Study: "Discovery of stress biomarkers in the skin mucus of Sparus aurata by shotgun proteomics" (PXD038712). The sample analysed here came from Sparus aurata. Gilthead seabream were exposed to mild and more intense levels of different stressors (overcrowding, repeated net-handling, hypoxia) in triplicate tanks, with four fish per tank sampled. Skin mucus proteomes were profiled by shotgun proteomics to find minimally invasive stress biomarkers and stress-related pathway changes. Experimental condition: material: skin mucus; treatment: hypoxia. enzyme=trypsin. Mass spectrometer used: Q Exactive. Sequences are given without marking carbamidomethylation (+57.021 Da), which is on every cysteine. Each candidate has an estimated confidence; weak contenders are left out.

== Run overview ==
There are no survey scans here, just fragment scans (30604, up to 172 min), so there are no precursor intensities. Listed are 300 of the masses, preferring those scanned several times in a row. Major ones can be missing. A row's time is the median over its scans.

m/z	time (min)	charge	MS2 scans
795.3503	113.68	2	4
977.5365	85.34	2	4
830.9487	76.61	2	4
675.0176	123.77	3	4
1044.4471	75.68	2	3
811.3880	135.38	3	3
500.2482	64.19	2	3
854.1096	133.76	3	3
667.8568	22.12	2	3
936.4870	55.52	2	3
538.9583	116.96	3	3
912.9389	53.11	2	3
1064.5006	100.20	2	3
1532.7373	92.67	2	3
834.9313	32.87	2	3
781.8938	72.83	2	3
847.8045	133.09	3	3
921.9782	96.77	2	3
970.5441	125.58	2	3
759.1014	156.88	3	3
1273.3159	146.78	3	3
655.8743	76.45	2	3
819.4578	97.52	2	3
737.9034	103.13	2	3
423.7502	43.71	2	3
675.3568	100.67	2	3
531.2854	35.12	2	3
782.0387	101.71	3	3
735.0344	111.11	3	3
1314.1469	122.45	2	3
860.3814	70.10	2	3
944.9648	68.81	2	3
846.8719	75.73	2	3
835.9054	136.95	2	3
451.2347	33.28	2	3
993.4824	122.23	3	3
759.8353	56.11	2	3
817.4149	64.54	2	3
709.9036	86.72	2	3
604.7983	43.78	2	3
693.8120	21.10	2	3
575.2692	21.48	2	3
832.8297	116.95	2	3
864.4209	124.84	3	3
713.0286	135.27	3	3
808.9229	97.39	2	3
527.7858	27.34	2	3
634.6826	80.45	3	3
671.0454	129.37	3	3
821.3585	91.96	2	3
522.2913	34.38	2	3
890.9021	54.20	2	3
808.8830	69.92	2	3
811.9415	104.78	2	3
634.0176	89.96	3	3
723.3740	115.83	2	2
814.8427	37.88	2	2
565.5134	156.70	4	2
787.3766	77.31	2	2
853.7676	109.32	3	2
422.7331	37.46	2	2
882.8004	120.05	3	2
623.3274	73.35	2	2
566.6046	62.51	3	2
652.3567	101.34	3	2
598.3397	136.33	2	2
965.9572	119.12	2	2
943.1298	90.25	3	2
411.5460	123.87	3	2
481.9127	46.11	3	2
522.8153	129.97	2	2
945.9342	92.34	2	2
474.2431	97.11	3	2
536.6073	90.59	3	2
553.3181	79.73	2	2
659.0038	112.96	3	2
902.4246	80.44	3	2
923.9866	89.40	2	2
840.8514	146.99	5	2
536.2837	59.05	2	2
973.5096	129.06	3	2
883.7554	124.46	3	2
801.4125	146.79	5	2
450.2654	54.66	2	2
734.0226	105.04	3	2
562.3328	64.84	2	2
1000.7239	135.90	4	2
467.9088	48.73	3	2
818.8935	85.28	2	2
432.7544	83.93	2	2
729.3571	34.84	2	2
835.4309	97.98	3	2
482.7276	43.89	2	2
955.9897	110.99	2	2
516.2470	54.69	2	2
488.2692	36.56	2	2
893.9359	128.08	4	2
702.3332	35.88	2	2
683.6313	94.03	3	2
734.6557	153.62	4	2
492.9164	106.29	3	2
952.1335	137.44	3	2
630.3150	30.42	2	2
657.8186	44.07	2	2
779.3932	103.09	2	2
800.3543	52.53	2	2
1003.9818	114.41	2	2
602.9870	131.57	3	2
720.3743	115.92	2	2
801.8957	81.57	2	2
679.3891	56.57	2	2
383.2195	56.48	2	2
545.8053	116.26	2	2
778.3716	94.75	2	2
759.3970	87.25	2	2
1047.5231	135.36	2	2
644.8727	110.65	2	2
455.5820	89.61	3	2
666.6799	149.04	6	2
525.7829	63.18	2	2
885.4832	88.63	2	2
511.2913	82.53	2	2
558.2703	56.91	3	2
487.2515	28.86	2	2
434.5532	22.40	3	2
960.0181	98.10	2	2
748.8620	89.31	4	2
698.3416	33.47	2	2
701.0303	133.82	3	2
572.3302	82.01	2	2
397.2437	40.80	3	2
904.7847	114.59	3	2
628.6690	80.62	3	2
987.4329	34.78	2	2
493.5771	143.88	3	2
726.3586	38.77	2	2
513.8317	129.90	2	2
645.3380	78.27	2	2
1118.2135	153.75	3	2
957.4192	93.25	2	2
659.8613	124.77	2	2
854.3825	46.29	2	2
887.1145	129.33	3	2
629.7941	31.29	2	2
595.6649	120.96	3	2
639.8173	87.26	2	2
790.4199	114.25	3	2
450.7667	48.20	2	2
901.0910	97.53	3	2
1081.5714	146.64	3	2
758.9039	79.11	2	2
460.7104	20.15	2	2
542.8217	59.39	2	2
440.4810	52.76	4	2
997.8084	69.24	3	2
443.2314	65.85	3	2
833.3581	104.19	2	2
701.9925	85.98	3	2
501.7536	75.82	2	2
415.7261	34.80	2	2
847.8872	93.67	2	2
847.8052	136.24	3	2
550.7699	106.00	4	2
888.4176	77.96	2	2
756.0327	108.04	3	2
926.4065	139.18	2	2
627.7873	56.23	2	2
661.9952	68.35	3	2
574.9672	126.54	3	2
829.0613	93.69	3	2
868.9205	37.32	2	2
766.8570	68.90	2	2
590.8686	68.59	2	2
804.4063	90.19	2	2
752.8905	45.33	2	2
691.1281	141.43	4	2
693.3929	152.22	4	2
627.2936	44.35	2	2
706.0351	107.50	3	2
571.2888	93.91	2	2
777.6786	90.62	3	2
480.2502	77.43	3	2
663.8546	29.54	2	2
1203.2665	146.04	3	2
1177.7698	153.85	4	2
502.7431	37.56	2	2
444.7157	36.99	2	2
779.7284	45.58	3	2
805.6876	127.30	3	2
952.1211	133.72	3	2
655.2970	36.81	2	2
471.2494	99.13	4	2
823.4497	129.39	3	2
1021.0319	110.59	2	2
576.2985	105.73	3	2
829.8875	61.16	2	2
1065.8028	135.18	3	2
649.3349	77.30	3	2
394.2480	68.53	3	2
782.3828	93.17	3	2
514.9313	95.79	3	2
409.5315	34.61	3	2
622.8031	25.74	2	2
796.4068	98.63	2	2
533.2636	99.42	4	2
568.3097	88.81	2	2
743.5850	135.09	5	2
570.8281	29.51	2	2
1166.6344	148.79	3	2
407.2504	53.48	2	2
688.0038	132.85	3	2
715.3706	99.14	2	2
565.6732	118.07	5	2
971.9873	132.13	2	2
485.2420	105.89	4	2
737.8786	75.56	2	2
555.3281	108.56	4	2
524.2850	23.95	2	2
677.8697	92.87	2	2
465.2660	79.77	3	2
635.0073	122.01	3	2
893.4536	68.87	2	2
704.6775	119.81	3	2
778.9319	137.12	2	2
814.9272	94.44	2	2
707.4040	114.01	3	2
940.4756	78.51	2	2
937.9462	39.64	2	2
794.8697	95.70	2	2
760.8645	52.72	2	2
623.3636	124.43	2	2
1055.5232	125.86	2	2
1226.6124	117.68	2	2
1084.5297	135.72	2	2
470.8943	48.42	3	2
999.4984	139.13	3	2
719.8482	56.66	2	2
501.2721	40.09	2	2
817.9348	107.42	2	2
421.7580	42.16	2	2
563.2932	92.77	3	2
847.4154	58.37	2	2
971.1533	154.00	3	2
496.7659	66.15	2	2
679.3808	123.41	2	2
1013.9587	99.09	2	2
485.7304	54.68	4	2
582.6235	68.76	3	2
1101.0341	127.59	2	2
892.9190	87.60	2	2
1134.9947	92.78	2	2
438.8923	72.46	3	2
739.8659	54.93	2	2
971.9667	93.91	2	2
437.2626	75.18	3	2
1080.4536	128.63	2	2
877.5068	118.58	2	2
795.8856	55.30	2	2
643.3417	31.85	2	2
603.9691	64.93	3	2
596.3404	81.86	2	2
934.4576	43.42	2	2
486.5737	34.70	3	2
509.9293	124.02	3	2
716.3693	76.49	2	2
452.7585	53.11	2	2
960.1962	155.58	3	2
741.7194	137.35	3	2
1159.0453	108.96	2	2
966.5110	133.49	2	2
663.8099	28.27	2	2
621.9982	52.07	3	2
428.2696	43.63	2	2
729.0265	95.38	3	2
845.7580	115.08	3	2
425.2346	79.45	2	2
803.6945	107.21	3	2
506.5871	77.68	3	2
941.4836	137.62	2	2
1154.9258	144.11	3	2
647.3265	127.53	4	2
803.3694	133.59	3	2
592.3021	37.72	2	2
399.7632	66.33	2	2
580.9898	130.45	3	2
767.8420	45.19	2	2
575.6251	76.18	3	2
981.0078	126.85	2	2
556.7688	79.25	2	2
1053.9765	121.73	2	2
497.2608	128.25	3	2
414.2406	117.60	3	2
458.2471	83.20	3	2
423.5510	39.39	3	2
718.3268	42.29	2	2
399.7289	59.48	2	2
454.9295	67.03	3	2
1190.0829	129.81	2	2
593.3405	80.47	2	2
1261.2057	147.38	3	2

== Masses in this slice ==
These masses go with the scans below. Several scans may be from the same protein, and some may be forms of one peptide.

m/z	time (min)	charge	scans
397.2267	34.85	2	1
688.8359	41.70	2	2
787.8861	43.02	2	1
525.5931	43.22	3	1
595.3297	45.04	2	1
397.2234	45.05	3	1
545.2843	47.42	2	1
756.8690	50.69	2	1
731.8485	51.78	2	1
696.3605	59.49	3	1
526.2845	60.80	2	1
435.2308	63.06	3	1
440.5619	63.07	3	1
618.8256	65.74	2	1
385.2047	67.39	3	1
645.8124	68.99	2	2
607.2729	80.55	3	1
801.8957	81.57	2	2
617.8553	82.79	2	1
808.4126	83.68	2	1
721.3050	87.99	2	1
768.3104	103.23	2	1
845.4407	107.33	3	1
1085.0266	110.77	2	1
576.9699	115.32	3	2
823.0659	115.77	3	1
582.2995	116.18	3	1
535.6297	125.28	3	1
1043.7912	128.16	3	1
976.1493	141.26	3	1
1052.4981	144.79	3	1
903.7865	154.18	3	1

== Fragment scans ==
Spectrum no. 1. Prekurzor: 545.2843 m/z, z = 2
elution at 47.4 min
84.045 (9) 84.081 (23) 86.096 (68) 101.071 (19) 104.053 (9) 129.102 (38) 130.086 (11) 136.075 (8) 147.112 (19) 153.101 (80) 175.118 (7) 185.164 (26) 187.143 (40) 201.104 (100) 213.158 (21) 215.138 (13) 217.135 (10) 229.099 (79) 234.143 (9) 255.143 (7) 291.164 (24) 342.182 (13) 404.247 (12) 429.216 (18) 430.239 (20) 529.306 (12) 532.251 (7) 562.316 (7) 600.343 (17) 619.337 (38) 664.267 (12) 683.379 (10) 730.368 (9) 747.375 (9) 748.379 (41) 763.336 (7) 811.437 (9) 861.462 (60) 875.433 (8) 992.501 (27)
Peak annotations:
mz,ion
84.045,immonium E-H2O
84.081,immonium K-NH3
86.096,immonium L/I
104.053,immonium M
129.102,y1-H2O
130.086,y1-NH3
147.112,y1
187.143,internal TL-CO
201.104,a2
215.138,internal TL
229.099,b2
234.143,y2
291.164,y3
342.182,b3
404.247,y4
562.316,y6
619.337,y7
730.368,y8-H2O
748.379,y8
861.462,y9
992.501,y10
Sequence: PMLEGGTLGSK
Match confidence: 0.99

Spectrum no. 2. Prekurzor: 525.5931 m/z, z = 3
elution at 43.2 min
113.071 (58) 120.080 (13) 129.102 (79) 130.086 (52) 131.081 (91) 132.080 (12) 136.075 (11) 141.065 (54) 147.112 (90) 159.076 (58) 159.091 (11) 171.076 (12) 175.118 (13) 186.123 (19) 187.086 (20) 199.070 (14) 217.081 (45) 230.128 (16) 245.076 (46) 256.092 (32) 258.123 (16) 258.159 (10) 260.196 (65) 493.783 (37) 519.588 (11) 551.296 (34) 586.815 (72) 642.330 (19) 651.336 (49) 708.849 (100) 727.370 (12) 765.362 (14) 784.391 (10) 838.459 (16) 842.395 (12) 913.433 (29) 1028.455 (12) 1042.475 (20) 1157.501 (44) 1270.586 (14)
Peak annotations:
mz,ion
129.102,y1-H2O
130.086,y1-NH3
131.081,a2
141.065,b2-H2O
147.112,y1
159.076,b2
199.070,internal TD-H2O
217.081,internal TD
245.076,internal DE
256.092,b3-H2O
260.196,y2
493.783,y8(2+)
519.588,precursor-H2O(3+)
551.296,y9(2+)
586.815,y10(2+)
642.330,y11-H2O(2+)
651.336,y11(2+)
708.849,y12(2+)
Sequence: GTDEADQARLEELK
Match confidence: 0.99

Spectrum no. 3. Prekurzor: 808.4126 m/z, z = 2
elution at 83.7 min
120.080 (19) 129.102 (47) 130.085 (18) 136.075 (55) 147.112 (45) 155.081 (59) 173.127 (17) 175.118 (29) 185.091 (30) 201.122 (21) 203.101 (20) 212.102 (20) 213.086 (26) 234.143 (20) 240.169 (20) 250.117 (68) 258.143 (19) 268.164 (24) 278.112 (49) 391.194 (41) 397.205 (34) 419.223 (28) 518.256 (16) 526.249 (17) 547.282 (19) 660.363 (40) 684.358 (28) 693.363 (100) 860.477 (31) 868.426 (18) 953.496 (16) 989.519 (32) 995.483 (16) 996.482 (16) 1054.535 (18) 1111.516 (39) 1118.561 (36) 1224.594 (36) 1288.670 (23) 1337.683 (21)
Peak annotations:
mz,ion
129.102,y1-H2O
130.085,y1-NH3
147.112,y1
203.101,a2
213.086,b2-H2O
234.143,y2
268.164,internal PGL
397.205,internal PGLE
419.223,y4
526.249,internal PGLEE
547.282,y5
660.363,y6
684.358,y13-H2O(2+)
693.363,y13(2+)
860.477,y8
989.519,y9
1118.561,y10
1288.670,y12
Sequence: ETPGLEETVLQNASK
Match confidence: 0.99

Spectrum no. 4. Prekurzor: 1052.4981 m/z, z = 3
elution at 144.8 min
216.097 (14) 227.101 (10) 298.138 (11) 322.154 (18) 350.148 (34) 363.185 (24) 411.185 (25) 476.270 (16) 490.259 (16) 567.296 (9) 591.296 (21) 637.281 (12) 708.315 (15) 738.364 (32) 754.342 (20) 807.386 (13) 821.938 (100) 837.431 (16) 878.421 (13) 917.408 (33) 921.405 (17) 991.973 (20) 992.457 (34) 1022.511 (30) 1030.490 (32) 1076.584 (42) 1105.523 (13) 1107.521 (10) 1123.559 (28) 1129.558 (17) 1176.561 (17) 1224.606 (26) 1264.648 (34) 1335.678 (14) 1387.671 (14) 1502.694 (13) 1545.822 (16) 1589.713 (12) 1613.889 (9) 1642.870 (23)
Peak annotations:
mz,ion
322.154,a2
350.148,b2
363.185,y3
476.270,y4
591.296,y5
738.364,y6
837.431,y7
1022.511,y9
1123.559,y10
1224.606,y11
1387.671,y12
1502.694,y13
1589.713,y14
Sequence: YWVNTLSSSSLLTNSDYTTGQVFDLSEK
Match confidence: 0.90
Apparently also in the isolation window: VLMDPSTHGQFFGGDCYLVLYSYNTGGR, charge 3, m/z 1052.15; its peaks: y7 754.342, y8 917.408, y9 1030.490, y10 1129.558

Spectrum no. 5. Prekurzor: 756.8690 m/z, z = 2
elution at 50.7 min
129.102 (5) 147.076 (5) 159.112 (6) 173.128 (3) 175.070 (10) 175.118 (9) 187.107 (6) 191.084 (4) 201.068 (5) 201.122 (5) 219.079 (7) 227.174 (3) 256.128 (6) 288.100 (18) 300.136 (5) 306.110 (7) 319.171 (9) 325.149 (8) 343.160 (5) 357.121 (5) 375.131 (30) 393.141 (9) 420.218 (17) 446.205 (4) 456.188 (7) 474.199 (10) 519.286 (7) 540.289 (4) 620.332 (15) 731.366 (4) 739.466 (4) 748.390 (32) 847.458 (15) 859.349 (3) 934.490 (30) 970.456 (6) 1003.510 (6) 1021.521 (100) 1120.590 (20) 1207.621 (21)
Peak annotations:
mz,ion
147.076,a2
159.112,internal SV-CO
173.128,internal TV-CO
175.070,b2
175.118,y1
187.107,internal SV
191.084,internal SM-CO
201.068,internal SM-H2O
201.122,internal TV
219.079,internal SM
288.100,b3-H2O
306.110,b3
319.171,y3
375.131,b4-H2O
393.141,b4
420.218,y4
474.199,b5-H2O
519.286,y5
620.332,y6
731.366,y7-NH3
748.390,y7
847.458,y8
934.490,y9
1003.510,y10-H2O
1021.521,y10
1120.590,y11
1207.621,y12
Sequence: SSMSVSSVQTVTGSR
Match confidence: 0.99

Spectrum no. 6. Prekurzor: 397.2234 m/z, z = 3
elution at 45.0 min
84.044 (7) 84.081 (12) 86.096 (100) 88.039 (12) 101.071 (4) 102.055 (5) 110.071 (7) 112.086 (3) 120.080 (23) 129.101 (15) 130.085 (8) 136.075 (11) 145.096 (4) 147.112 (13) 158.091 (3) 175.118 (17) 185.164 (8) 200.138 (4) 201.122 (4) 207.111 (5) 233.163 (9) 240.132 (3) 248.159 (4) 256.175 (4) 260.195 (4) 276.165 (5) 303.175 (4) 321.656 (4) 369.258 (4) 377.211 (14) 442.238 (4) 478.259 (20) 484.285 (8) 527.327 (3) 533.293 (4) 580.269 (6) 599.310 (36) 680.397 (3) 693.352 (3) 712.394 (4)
Peak annotations:
mz,ion
86.096,immonium L/I
88.039,immonium D
112.086,immonium R-NH3
120.080,b2-NH3(2+)
158.091,y1-NH3
175.118,y1
256.175,b2
276.165,y2
369.258,b3
377.211,y3
478.259,y4
484.285,b4
599.310,b5
712.394,b6
Sequence: RVLDDLTTTR
Match confidence: 0.99

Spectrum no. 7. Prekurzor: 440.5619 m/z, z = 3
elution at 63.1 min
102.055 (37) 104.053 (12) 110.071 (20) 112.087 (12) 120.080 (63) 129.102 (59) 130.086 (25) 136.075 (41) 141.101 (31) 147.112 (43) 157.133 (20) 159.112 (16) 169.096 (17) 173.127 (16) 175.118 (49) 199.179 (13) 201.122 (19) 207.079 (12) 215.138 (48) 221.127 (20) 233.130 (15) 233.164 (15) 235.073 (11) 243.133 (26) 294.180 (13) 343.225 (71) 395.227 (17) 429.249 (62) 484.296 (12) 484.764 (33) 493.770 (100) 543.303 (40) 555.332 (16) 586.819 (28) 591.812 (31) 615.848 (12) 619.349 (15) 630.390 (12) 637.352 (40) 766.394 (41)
Peak annotations:
mz,ion
102.055,immonium E
104.053,immonium M
112.087,immonium R-NH3
175.118,y1
207.079,a2
235.073,b2
343.225,y6(2+)
429.249,y8(2+)
484.296,y4-NH3
484.764,y9-H2O(2+)
493.770,y9(2+)
543.303,y10(2+)
555.332,y5-NH3
586.819,y11(2+)
Sequence: M(ox)SVEGDIAGLRR
Match confidence: 0.99

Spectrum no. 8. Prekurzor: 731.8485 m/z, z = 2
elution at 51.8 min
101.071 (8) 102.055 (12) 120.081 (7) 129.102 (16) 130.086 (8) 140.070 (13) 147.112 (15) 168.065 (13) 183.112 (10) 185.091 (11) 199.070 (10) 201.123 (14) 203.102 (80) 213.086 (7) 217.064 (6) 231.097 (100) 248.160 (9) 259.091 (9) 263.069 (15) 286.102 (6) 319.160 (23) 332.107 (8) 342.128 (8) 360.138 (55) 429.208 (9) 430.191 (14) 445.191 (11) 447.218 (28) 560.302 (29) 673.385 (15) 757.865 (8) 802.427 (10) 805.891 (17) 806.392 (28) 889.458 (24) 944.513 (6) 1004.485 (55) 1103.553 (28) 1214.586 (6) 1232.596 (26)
Peak annotations:
mz,ion
101.071,immonium Q
102.055,immonium E
129.102,y1-H2O
130.086,y1-NH3
147.112,y1
203.102,a2
213.086,b2-H2O
231.097,b2
259.091,internal EE
319.160,y3
332.107,internal DSE
342.128,b3-H2O
360.138,b3
429.208,y4-H2O
430.191,y4-NH3
445.191,internal DSEI
447.218,y4
560.302,y5
673.385,y6
802.427,y7
889.458,y8
1004.485,y9
1103.553,y10
1214.586,y11-H2O
1232.596,y11
Sequence: TEEVDSEIIQGDK
Match confidence: 0.99

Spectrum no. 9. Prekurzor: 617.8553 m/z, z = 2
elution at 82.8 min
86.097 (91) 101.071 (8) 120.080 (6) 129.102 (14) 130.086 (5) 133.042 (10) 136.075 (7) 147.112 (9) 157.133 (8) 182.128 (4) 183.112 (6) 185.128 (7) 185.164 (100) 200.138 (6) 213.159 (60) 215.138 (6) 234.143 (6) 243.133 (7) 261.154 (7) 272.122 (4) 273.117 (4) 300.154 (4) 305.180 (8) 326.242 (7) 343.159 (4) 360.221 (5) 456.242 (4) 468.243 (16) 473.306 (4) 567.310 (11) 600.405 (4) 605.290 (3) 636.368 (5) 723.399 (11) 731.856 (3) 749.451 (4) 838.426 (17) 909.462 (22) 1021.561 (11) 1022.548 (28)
Peak annotations:
mz,ion
86.097,immonium L/I
129.102,y1-H2O
130.086,y1-NH3
136.075,immonium Y
147.112,y1
157.133,internal LA-CO
185.128,internal LA
185.164,a2
213.159,b2
234.143,y2
272.122,internal DGV
300.154,internal LAD
305.180,y3
326.242,b3
343.159,internal ADGV
468.243,y4
567.310,y5
723.399,y7
749.451,b8-H2O
838.426,y8
909.462,y9
1022.548,y10
Sequence: LVLADGVVYASK
Match confidence: 0.99

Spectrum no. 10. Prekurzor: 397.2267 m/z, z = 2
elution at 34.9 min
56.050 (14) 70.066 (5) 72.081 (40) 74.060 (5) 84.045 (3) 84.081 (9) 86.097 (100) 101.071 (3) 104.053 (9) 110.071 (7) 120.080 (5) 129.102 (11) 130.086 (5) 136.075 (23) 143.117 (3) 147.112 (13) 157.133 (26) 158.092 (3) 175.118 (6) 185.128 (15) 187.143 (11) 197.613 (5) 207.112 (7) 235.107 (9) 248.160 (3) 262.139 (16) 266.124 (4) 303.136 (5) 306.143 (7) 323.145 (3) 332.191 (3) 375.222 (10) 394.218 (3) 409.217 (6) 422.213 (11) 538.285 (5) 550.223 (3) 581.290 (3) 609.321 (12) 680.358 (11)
Peak annotations:
mz,ion
84.081,immonium K-NH3
86.097,immonium L/I
129.102,y1-H2O
130.086,y1-NH3
136.075,immonium Y
147.112,y1
157.133,a2
185.128,b2
207.112,internal AY-CO
235.107,internal AY
262.139,y2
306.143,internal AAY
375.222,y3
538.285,y4
609.321,y5
680.358,y6
Sequence: LAAYLDK
Match confidence: 0.99

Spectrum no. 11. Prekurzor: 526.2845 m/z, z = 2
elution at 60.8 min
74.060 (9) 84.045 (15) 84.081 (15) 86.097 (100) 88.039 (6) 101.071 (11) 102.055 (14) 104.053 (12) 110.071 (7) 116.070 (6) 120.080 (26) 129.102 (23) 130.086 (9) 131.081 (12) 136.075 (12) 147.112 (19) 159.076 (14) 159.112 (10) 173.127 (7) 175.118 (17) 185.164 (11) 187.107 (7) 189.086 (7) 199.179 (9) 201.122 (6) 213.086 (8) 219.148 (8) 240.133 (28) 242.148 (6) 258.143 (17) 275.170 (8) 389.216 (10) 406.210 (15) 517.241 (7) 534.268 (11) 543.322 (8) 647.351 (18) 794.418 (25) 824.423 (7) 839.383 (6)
Peak annotations:
mz,ion
84.045,immonium Q-NH3
84.081,immonium K-NH3
86.097,immonium L/I
101.071,immonium Q
104.053,immonium M
120.080,immonium F
129.102,y1-H2O
130.086,y1-NH3
131.081,a2
147.112,y1
159.076,b2
159.112,internal SV-CO
187.107,internal SV
240.133,b3-H2O
242.148,internal IQ
258.143,b3
275.170,y2
389.216,internal FIQ
406.210,y3
517.241,y4-NH3
534.268,y4
647.351,y5
794.418,y6
Sequence: ASVFIQMQK
Match confidence: 0.99

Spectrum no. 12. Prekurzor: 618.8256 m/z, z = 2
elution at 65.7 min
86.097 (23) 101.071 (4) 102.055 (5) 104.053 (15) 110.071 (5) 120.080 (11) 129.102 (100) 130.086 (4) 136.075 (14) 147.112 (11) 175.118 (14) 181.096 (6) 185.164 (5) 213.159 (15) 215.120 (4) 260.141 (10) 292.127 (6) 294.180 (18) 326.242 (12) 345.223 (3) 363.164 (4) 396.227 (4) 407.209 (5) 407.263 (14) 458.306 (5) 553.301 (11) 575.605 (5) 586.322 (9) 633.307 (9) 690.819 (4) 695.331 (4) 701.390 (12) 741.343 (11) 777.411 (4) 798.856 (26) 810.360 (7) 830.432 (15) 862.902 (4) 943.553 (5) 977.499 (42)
Peak annotations:
mz,ion
86.097,immonium L/I
102.055,immonium E
104.053,immonium M
120.080,immonium F
175.118,y1
260.141,b2
294.180,y5(2+)
345.223,y3
407.209,b3
458.306,y4
553.301,y9(2+)
701.390,y6
830.432,y7
977.499,y8
Sequence: MKFENELAVR
Match confidence: 0.99

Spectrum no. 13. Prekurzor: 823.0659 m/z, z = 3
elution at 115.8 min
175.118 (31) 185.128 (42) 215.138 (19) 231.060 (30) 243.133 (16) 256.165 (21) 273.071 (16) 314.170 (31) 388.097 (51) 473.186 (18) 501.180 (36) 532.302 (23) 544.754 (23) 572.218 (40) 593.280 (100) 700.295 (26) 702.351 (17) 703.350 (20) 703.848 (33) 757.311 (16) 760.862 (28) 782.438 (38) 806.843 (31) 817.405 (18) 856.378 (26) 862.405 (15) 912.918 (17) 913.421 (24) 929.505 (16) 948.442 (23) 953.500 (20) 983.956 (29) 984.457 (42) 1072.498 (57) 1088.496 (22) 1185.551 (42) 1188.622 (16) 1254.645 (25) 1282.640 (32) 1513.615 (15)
Peak annotations:
mz,ion
175.118,y1
544.754,y9(2+)
593.280,y10(2+)
862.405,y7
1072.498,b9
1088.496,y9
1185.551,y10
1254.645,a11
1282.640,b11
Sequence: FVNRPDDLDPLPPEEGDLCLR
Match confidence: 0.90

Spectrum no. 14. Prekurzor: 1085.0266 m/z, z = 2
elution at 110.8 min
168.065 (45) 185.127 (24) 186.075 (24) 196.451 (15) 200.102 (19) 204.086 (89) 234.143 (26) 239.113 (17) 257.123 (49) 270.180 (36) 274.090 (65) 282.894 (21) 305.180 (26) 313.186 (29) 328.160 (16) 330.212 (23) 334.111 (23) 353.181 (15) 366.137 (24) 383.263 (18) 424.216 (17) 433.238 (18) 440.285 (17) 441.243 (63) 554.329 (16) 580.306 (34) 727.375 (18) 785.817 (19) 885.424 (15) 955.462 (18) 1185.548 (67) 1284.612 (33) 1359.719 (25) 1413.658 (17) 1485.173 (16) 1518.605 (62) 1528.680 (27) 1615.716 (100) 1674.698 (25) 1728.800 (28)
Peak annotations:
mz,ion
185.127,b2
200.102,internal AQ
234.143,y2
257.123,internal QQ
305.180,y3
313.186,b3
328.160,internal AQQ
424.216,b4-NH3
433.238,y4
441.243,b4
554.329,b5
580.306,y5
727.375,y6
885.424,b8
955.462,y8
1185.548,y10
1284.612,y11
1413.658,y12
1528.680,y13
1615.716,y14
1728.800,y15
Sequence: LAQQISDEVTENNFFQASK
Match confidence: 0.99

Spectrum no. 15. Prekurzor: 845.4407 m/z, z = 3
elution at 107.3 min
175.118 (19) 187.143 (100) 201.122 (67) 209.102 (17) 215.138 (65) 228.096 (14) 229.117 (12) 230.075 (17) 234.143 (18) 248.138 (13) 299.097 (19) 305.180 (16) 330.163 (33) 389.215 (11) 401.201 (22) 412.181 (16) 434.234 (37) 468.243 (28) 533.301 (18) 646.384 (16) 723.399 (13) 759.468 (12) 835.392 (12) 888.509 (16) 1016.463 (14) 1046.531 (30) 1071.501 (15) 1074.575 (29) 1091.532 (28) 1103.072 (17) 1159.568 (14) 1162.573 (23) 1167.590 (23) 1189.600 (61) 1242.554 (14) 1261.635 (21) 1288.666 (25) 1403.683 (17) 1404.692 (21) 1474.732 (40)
Compared with scan 9, this peptide measures about 1299.60 Da heavier. Shared peaks include that scan's y2, y3, y4 and y7.
Peak annotations:
mz,ion
201.122,b2
234.143,y2
305.180,y3
330.163,b3
468.243,y4
723.399,y7
1046.531,y20(2+)
1103.072,y21(2+)
1167.590,y22(2+)
Sequence: TVEINNTDAEGRLVLADGVVYASK
Match confidence: 0.90

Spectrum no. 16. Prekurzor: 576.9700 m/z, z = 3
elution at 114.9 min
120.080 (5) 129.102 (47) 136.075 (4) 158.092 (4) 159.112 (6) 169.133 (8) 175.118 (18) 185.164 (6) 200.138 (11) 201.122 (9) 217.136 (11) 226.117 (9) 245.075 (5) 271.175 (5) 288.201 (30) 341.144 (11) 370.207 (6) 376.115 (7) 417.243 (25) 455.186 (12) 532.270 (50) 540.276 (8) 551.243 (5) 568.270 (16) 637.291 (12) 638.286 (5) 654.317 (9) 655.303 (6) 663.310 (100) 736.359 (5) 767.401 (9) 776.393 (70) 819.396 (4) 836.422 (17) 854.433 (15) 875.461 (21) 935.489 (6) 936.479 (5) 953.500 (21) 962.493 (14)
Peak annotations:
mz,ion
158.092,y1-NH3
175.118,y1
200.138,b2
201.122,internal LS
226.117,internal PQ
245.075,internal DE
271.175,y2-NH3
288.201,y2
341.144,internal PQD
376.115,internal MDE
417.243,y3
455.186,internal PQDN
532.270,y4
540.276,b5
568.270,internal PQDNL
637.291,b6-NH3
654.317,b6
655.303,internal PQDNLS
663.310,y5
767.401,b7
776.393,y6
836.422,b8-H2O
854.433,b8
875.461,y7
935.489,b9-H2O
936.479,b9-NH3
953.500,b9
962.493,y8
Sequence: AKPQDNLSVIMDEIR
Match confidence: 0.98

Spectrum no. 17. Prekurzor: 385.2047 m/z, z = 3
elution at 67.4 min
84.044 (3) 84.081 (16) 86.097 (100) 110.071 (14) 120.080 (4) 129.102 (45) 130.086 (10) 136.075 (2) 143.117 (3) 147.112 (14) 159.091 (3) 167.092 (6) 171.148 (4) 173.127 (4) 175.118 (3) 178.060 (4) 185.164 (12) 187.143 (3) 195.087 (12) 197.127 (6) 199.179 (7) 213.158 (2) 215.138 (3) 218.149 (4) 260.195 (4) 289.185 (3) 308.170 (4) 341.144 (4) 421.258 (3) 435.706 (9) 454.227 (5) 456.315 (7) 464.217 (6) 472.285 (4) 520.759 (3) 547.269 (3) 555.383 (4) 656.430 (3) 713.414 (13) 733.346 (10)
Peak annotations:
mz,ion
84.044,immonium E-H2O
84.081,immonium K-NH3
86.097,immonium L/I
110.071,immonium H
129.102,y1-H2O
130.086,y1-NH3
147.112,y1
159.091,immonium W
167.092,internal GH-CO
195.087,internal GH
199.179,a2
218.149,y2
289.185,y3
308.170,internal LGH
421.258,b4
435.706,y7(2+)
464.217,y8(2+)
520.759,y9(2+)
547.269,y5
733.346,y6
Sequence: LLGHWEEAAK
Match confidence: 0.99

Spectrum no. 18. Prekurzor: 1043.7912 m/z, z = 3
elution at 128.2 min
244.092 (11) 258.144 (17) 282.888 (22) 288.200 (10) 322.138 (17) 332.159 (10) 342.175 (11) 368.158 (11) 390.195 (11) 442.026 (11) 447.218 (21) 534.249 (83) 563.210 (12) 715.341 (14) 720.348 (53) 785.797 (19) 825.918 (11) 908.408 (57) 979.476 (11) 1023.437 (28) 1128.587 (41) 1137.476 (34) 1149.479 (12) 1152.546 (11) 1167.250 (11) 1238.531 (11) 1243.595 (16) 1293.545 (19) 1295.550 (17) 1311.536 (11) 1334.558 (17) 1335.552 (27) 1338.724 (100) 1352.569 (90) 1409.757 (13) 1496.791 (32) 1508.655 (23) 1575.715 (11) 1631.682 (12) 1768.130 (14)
Peak annotations:
mz,ion
244.092,internal NE
258.144,y2-H2O
322.138,internal SYA
332.159,b3-H2O
368.158,internal FYG
390.195,y3
447.218,y4
534.249,y5
720.348,y7
1023.437,y10
1137.476,y11
1149.479,b12-H2O
1238.531,y12
1293.545,b14-H2O
1295.550,y13
1311.536,b14
1334.558,y14-H2O
1335.552,y14-NH3
1352.569,y14
1508.655,y16
Sequence: VSYASDGLDGMAGSFYGVGGTNN(deam)GMSVSGNEK
Match confidence: 0.90

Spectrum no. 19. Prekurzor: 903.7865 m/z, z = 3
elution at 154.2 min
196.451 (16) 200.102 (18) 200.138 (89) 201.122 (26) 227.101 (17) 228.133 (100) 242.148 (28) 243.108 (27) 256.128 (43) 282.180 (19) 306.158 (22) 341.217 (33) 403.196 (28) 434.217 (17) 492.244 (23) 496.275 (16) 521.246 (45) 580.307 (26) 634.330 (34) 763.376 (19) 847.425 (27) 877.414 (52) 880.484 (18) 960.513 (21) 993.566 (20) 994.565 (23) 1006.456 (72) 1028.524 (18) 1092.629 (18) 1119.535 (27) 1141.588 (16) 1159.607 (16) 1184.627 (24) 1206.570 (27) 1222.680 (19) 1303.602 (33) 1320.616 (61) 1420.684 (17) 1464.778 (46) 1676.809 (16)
Peak annotations:
mz,ion
200.102,internal QA
200.138,internal LN-CO
201.122,internal SL
228.133,internal LN
242.148,internal LQ
243.108,internal NQ
306.158,y2
434.217,y3
492.244,b4
521.246,y4
634.330,y5
763.376,y6
847.425,b7
877.414,y7
960.513,b8
1006.456,y8
1119.535,y9
1141.588,b10-H2O
1159.607,b10
1206.570,y10
1303.602,y11-NH3
1320.616,y11
Sequence: YSLQLNQLQAMVNSLENELSQMR
Match confidence: 0.99

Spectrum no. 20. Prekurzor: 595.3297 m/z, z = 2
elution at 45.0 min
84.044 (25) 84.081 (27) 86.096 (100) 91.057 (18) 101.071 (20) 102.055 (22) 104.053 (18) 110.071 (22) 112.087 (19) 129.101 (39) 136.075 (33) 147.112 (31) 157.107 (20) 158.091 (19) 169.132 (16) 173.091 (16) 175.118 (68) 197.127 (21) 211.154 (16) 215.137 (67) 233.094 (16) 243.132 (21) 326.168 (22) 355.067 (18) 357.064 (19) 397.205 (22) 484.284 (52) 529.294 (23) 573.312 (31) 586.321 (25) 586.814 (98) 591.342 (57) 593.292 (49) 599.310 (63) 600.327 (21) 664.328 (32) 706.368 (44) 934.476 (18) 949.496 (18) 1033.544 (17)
Same neutral mass as scan 6, at another charge and at about the same time. Recurring here: scan 6's b4, b5 and y1.
Peak annotations:
mz,ion
86.096,immonium L/I
112.087,immonium R-NH3
157.107,y1-H2O
158.091,y1-NH3
175.118,y1
197.127,internal LT-H2O
215.137,internal LT
484.284,b4
586.321,precursor-H2O(2+)
586.814,precursor-NH3(2+)
591.342,y5
599.310,b5
706.368,y6
934.476,y8
1033.544,y9
Sequence: RVLDDLTTTR
Match confidence: 0.99

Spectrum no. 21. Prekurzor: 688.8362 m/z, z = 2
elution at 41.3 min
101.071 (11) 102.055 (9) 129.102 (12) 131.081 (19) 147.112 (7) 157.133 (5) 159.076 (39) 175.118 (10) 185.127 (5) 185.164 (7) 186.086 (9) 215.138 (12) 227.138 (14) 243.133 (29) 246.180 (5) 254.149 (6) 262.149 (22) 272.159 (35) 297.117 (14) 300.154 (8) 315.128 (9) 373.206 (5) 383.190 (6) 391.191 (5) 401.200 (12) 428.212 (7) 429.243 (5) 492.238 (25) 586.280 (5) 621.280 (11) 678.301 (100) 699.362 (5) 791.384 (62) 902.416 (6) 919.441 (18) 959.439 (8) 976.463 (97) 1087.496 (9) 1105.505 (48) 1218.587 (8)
Peak annotations:
mz,ion
101.071,immonium Q
102.055,immonium E
131.081,a2
157.133,internal AL-CO
159.076,b2
175.118,y1
185.127,internal AL
186.086,internal GQ
215.138,internal LE-CO
243.133,internal LE
254.149,b3-H2O
262.149,y2
272.159,b3
297.117,internal EGQ-H2O
300.154,internal LEG
315.128,internal EGQ
373.206,a4
383.190,b4-H2O
391.191,y3
401.200,b4
428.212,internal LEGQ
492.238,y4
586.280,b6
621.280,y5
678.301,y6
699.362,b7
791.384,y7
902.416,y8-NH3
919.441,y8
959.439,y9-NH3
976.463,y9
1087.496,y10-H2O
1105.505,y10
1218.587,y11
Sequence: SALEGQLGETESR
Match confidence: 0.99

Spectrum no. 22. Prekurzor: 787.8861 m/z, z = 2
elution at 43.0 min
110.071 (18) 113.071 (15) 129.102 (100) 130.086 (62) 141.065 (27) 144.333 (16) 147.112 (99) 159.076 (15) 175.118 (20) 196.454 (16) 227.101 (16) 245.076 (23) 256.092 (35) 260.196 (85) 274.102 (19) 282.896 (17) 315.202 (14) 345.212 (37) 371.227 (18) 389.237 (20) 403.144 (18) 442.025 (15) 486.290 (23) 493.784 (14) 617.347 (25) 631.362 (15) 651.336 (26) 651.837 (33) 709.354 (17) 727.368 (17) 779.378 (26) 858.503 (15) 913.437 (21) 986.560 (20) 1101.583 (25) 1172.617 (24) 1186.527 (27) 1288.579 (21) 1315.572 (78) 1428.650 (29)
The same neutral mass as scan 2, in a different charge state and at about the same time. Shared peaks include that scan's b2, y1, y2, y8(2+) and y11(2+).
Peak annotations:
mz,ion
129.102,y1-H2O
130.086,y1-NH3
141.065,b2-H2O
147.112,y1
159.076,b2
245.076,internal DE
256.092,b3-H2O
260.196,y2
274.102,b3
371.227,y3-H2O
389.237,y3
403.144,b4
493.784,y8(2+)
631.362,y5
651.336,y11(2+)
651.837,y11(2+) 13C
858.503,y7
986.560,y8
1101.583,y9
1172.617,y10
1186.527,b11
1315.572,b12
1428.650,b13
Sequence: GTDEADQARLEELK
Match confidence: 0.99

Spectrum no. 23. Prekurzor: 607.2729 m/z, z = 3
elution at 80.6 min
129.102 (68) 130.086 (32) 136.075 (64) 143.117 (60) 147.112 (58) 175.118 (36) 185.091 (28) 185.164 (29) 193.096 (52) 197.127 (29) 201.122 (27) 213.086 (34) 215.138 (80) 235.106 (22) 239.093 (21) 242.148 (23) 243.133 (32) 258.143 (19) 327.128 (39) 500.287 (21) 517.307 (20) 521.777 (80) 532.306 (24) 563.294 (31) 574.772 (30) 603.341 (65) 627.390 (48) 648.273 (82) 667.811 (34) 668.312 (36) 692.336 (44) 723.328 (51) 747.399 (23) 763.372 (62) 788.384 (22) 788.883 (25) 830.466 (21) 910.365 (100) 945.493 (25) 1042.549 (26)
Peak annotations:
mz,ion
129.102,y1-H2O
130.086,y1-NH3
147.112,y1
563.294,y4
648.273,b6
692.336,y5
763.372,y6
910.365,b8
Sequence: RMTGSDFDFAEMERK
Match confidence: 0.90

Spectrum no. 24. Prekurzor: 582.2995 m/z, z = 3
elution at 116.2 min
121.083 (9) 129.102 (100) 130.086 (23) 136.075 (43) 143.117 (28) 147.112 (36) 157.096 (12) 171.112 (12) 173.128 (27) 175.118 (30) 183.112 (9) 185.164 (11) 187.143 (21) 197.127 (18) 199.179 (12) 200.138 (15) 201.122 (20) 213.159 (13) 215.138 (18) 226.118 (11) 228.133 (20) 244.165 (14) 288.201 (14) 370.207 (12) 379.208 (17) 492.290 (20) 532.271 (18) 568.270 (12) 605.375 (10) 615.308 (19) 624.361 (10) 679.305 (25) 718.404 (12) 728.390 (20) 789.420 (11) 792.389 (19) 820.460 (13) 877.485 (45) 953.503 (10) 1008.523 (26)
Relative to scan 16, this peptide measures about 15.99 Da heavier. The peaks in common include that scan's b2, b9, y1, y2 and y4. Shifted by that mass: scan 16's y5 to 679.305, y6 to 792.389.
Peak annotations:
mz,ion
175.118,y1
183.112,b2-NH3
200.138,b2
288.201,y2
532.271,y4
615.308,y5-CH4SO
679.305,y5
728.390,y6-CH4SO
792.389,y6
953.503,b9
Sequence: AKPQDNLSVIM(ox)DEIR
Match confidence: 0.90

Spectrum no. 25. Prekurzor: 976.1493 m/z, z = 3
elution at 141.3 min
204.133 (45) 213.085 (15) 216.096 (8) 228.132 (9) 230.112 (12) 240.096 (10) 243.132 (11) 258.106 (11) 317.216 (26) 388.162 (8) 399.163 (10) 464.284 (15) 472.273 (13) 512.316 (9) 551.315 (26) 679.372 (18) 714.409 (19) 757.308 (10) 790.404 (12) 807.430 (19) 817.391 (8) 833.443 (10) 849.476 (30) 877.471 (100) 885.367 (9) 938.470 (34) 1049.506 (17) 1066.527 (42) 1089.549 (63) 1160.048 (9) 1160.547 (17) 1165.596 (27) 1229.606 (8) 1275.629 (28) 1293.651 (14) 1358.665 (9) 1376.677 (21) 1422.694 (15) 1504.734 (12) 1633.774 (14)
Peak annotations: no assignments
Sequence: unknown

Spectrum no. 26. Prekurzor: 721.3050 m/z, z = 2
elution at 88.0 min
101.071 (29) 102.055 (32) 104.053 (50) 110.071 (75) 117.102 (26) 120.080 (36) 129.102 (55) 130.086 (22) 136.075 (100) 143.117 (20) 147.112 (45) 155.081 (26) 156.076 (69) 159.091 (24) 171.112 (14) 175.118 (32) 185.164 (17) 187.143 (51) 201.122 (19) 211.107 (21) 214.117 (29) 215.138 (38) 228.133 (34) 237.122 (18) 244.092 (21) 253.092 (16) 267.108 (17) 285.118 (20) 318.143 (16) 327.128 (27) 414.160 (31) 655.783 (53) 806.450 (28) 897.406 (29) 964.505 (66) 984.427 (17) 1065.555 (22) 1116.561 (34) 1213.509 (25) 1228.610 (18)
Peak annotations:
mz,ion
102.055,immonium E
104.053,immonium M
110.071,immonium H
156.076,y1
159.091,immonium W
267.108,y2-H2O
285.118,y2
327.128,internal PGGD
414.160,y3
655.783,y12(2+)
897.406,y7
1213.509,y11
Sequence: MPGGDSPSWLEEH
Match confidence: 0.99

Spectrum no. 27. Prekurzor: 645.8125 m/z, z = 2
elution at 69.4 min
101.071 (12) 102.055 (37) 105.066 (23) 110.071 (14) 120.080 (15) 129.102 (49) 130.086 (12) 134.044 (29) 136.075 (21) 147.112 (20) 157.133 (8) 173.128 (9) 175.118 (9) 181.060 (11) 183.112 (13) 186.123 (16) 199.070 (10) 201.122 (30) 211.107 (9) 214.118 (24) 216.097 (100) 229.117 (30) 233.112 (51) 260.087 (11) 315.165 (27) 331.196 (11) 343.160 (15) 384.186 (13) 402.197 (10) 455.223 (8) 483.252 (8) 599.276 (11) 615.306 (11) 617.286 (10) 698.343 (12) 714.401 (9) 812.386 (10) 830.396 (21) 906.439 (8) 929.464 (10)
Peak annotations:
mz,ion
101.071,immonium Q
102.055,immonium E
134.044,y1
186.123,internal VN-CO
199.070,b2-NH3
201.122,internal VE-CO
211.107,internal VE-H2O
214.118,internal VN
216.097,b2
229.117,internal VE
233.112,y2
315.165,b3
343.160,internal NVE
384.186,b4-H2O
402.197,b4
455.223,b5-H2O
599.276,b7-H2O
617.286,b7
698.343,b8-H2O
812.386,b9-H2O
830.396,b9
929.464,b10
Sequence: SQVSAGSVNVEVD
Match confidence: 0.99

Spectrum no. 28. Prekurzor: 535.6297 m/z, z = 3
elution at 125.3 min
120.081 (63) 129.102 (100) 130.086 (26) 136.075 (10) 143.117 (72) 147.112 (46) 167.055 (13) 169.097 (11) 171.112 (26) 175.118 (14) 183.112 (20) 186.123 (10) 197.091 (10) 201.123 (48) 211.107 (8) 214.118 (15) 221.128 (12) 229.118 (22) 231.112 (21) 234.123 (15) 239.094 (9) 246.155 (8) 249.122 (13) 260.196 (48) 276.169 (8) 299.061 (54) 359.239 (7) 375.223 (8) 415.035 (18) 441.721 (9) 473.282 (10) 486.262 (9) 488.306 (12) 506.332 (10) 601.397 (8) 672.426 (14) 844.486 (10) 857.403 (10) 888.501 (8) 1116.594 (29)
Peak annotations:
mz,ion
120.081,immonium F
129.102,y1-H2O
130.086,y1-NH3
147.112,y1
186.123,a2
197.091,b2-NH3
214.118,b2
260.196,y2
375.223,y3
488.306,y4
672.426,y6
888.501,y8
1116.594,y10
Sequence: VNFKPMSEALLDIK
Match confidence: 0.99

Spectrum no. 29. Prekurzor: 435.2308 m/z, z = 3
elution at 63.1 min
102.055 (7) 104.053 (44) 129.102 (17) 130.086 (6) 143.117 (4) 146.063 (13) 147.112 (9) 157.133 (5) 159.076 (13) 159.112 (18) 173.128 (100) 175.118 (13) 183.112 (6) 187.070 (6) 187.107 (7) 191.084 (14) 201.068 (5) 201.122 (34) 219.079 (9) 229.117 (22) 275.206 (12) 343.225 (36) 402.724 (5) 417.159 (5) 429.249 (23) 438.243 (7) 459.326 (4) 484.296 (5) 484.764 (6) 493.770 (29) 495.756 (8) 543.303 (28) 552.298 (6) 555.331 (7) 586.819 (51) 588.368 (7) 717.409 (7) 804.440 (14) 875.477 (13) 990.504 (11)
Against scan 7, this peptide measures about 15.99 Da lighter. The peaks in common include that scan's y1, y6(2+), y8(2+), y9(2+), y10(2+) and y11(2+). Shifted by that mass: that scan's b2 to 219.079.
Peak annotations:
mz,ion
102.055,immonium E
104.053,immonium M
159.076,internal EG-CO
159.112,internal SV-CO
175.118,y1
187.070,internal EG
187.107,internal SV
191.084,a2
201.068,b2-H2O
201.122,internal VE-CO
219.079,b2
229.117,internal VE
343.225,y6(2+)
429.249,y8(2+)
484.296,y4-NH3
484.764,y9-H2O(2+)
493.770,y9(2+)
543.303,y10(2+)
555.331,y5-NH3
586.819,y11(2+)
Sequence: MSVEGDIAGLRR
Match confidence: 0.99

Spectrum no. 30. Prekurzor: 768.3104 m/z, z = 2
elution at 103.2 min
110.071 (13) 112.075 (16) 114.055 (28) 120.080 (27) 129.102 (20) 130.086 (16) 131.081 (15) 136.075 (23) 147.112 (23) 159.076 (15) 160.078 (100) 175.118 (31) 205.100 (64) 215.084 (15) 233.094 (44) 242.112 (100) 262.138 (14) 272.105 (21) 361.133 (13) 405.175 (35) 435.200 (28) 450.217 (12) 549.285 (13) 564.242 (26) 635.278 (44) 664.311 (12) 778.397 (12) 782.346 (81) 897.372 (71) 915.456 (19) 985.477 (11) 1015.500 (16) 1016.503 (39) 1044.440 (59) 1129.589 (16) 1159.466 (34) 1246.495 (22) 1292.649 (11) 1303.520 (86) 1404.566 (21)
Peak annotations:
mz,ion
120.080,immonium F
131.081,internal TG-CO
159.076,internal TG
175.118,y1
205.100,a2
215.084,b2-H2O
233.094,b2
272.105,b3-H2O
361.133,internal TGSD
435.200,y3
564.242,y4
635.278,y5
782.346,y6
897.372,y7
1044.440,y8
1159.466,y9
1246.495,y10
1303.520,y11
1404.566,y12
Sequence: MTGSDFDFAEMER
Match confidence: 0.99

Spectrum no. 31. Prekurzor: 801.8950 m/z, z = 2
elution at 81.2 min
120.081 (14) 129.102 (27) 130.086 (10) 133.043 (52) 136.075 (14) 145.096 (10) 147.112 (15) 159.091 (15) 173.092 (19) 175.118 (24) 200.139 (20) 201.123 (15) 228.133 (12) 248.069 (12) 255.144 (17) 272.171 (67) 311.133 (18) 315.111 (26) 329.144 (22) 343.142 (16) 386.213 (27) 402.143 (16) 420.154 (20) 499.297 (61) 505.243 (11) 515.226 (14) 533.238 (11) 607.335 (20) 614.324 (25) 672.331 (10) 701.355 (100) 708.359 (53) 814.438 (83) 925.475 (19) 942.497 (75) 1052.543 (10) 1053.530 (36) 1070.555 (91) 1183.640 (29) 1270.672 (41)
Peak annotations:
mz,ion
133.043,immonium C(cam)
145.096,a2
173.092,b2
175.118,y1
200.139,internal LN-CO
201.123,internal SL
228.133,internal LN
248.069,internal CS
255.144,y2-NH3
272.171,y2
315.111,b3-H2O
386.213,y3
402.143,b4-H2O
420.154,b4
499.297,y4
505.243,a5
515.226,b5-H2O
533.238,b5
614.324,y5
701.355,y6
814.438,y7
925.475,y8-NH3
942.497,y8
1052.543,y9-H2O
1053.530,y9-NH3
1070.555,y9
1183.640,y10
1270.672,y11
Sequence: ATCSLQQLSDLNPR
Match confidence: 0.99

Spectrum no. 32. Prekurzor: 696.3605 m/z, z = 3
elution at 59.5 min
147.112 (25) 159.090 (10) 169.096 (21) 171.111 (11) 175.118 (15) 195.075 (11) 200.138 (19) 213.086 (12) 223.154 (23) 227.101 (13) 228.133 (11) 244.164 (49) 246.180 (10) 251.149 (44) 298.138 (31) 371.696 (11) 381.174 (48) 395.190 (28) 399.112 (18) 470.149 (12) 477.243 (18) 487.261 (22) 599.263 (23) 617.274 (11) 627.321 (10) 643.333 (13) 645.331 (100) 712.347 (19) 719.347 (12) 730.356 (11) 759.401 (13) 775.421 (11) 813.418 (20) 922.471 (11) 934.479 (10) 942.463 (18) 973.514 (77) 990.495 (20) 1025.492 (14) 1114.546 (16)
Peak annotations:
mz,ion
147.112,y1
169.096,internal PA
223.154,a2
227.101,internal PE
244.164,y2
251.149,b2
298.138,internal EPA
371.696,b7(2+)
395.190,internal PEPA
477.243,b4
487.261,y9(2+)
617.274,internal PTSTET
627.321,b6-H2O
645.331,b6
775.421,y7
813.418,b8
942.463,b9
973.514,y9
1025.492,b10-H2O
1114.546,b11
Sequence: HLPEPAPAETAPTSTETIPK
Match confidence: 0.99

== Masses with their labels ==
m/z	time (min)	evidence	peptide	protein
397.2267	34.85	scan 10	LAAYLDK	Keratin 97 (A0A671TRP5) (or a close relative)
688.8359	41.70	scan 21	SALEGQLGETESR	Keratin 97 (A0A671TRP5) (or a close relative)
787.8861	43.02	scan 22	GTDEADQARLEELK	uba7
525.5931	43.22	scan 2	GTDEADQARLEELK	uba7
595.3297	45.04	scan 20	RVLDDLTTTR	Keratin 97 (A0A671TRP5) (or a close relative)
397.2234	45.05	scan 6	RVLDDLTTTR	Keratin 97 (A0A671TRP5) (or a close relative)
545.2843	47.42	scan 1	PMLEGGTLGSK	uba7
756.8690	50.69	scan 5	SSMSVSSVQTVTGSR	Keratin 97 (A0A671TRP5) (or a close relative)
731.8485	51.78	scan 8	TEEVDSEIIQGDK	Keratin 97 (A0A671TRP5) (or a close relative)
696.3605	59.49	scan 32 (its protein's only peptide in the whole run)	HLPEPAPAETAPTSTETIPK	ccdc86 (rests on one peptide)
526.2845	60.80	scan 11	ASVFIQMQK	st13
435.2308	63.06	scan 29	MSVEGDIAGLRR	Keratin 97 (A0A671TRP5) (or a close relative)
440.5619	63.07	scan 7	M(ox)SVEGDIAGLRR	Keratin 97 (A0A671TRP5) (or a close relative)
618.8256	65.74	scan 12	MKFENELAVR	Keratin 97 (A0A671TRP5) (or a close relative)
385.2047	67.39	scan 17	LLGHWEEAAK	st13
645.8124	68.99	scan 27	SQVSAGSVNVEVD	Keratin 97 (A0A671TRP5) (or a close relative)
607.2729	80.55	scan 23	RMTGSDFDFAEMERK	GDI2
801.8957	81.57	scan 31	ATCSLQQLSDLNPR	uba7
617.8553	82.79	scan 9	LVLADGVVYASK	NPEPL1
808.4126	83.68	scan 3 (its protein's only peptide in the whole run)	ETPGLEETVLQNASK	Sterile alpha motif domain-containing protein 9-like (A0A671XS66) (rests on one peptide)
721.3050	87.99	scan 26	MPGGDSPSWLEEH	ARFIP1
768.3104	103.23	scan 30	MTGSDFDFAEMER	GDI2
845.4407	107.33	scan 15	TVEINNTDAEGRLVLADGVVYASK	NPEPL1
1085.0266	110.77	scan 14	LAQQISDEVTENNFFQASK	USP9X
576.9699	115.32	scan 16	AKPQDNLSVIMDEIR	Keratin 97 (A0A671TRP5) (or a close relative)
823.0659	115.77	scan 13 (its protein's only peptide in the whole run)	FVNRPDDLDPLPPEEGDLCLR	si:ch211-212k18.15 (rests on one peptide)
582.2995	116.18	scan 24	AKPQDNLSVIM(ox)DEIR	Keratin 97 (A0A671TRP5) (or a close relative)
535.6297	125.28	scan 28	VNFKPMSEALLDIK	uba7
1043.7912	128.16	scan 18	VSYASDGLDGMAGSFYGVGGTNN(deam)GMSVSGNEK	Keratin 97 (A0A671TRP5) (or a close relative)
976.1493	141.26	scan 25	unassigned	-
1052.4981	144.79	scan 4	YWVNTLSSSSLLTNSDYTTGQVFDLSEK	COPS5
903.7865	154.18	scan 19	YSLQLNQLQAMVNSLENELSQMR	Keratin 97 (A0A671TRP5) (or a close relative)

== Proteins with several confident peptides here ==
- Scans 1, 2, 22, 28 and 31: 4 peptides of E1 ubiquitin-activating enzyme (uba7, A0A671XK77). These scans cover residues 82-95, 255-268, 545-555 and 777-790 of its 1012 residues.
- Scans 5, 6, 7, 8, 10, 12, 16, 18, 19, 20, 21, 24, 27 and 29: 11 peptides of Keratin 97 (LOC115578798, A0A671TRP5). These scans cover residues 7-21, 38-69, 79-85, 154-184, 214-241, 306-341 and 417-429 of its 430 residues.
- Scans 9 and 15: 2 peptides of Aminopeptidase like 1 (NPEPL1, A0A671YI76). These scans cover residues 335-358 of its 523 residues.
- Scans 11 and 17: 2 peptides of ST13 Hsp70 interacting protein (st13, A0A671VZB6). These scans cover residues 160-168 and 199-208 of its 366 residues.
- Scans 23 and 30: 2 peptides of Rab GDP dissociation inhibitor (GDI2, A0A671WSN2). These scans cover residues 423-437 of its 446 residues.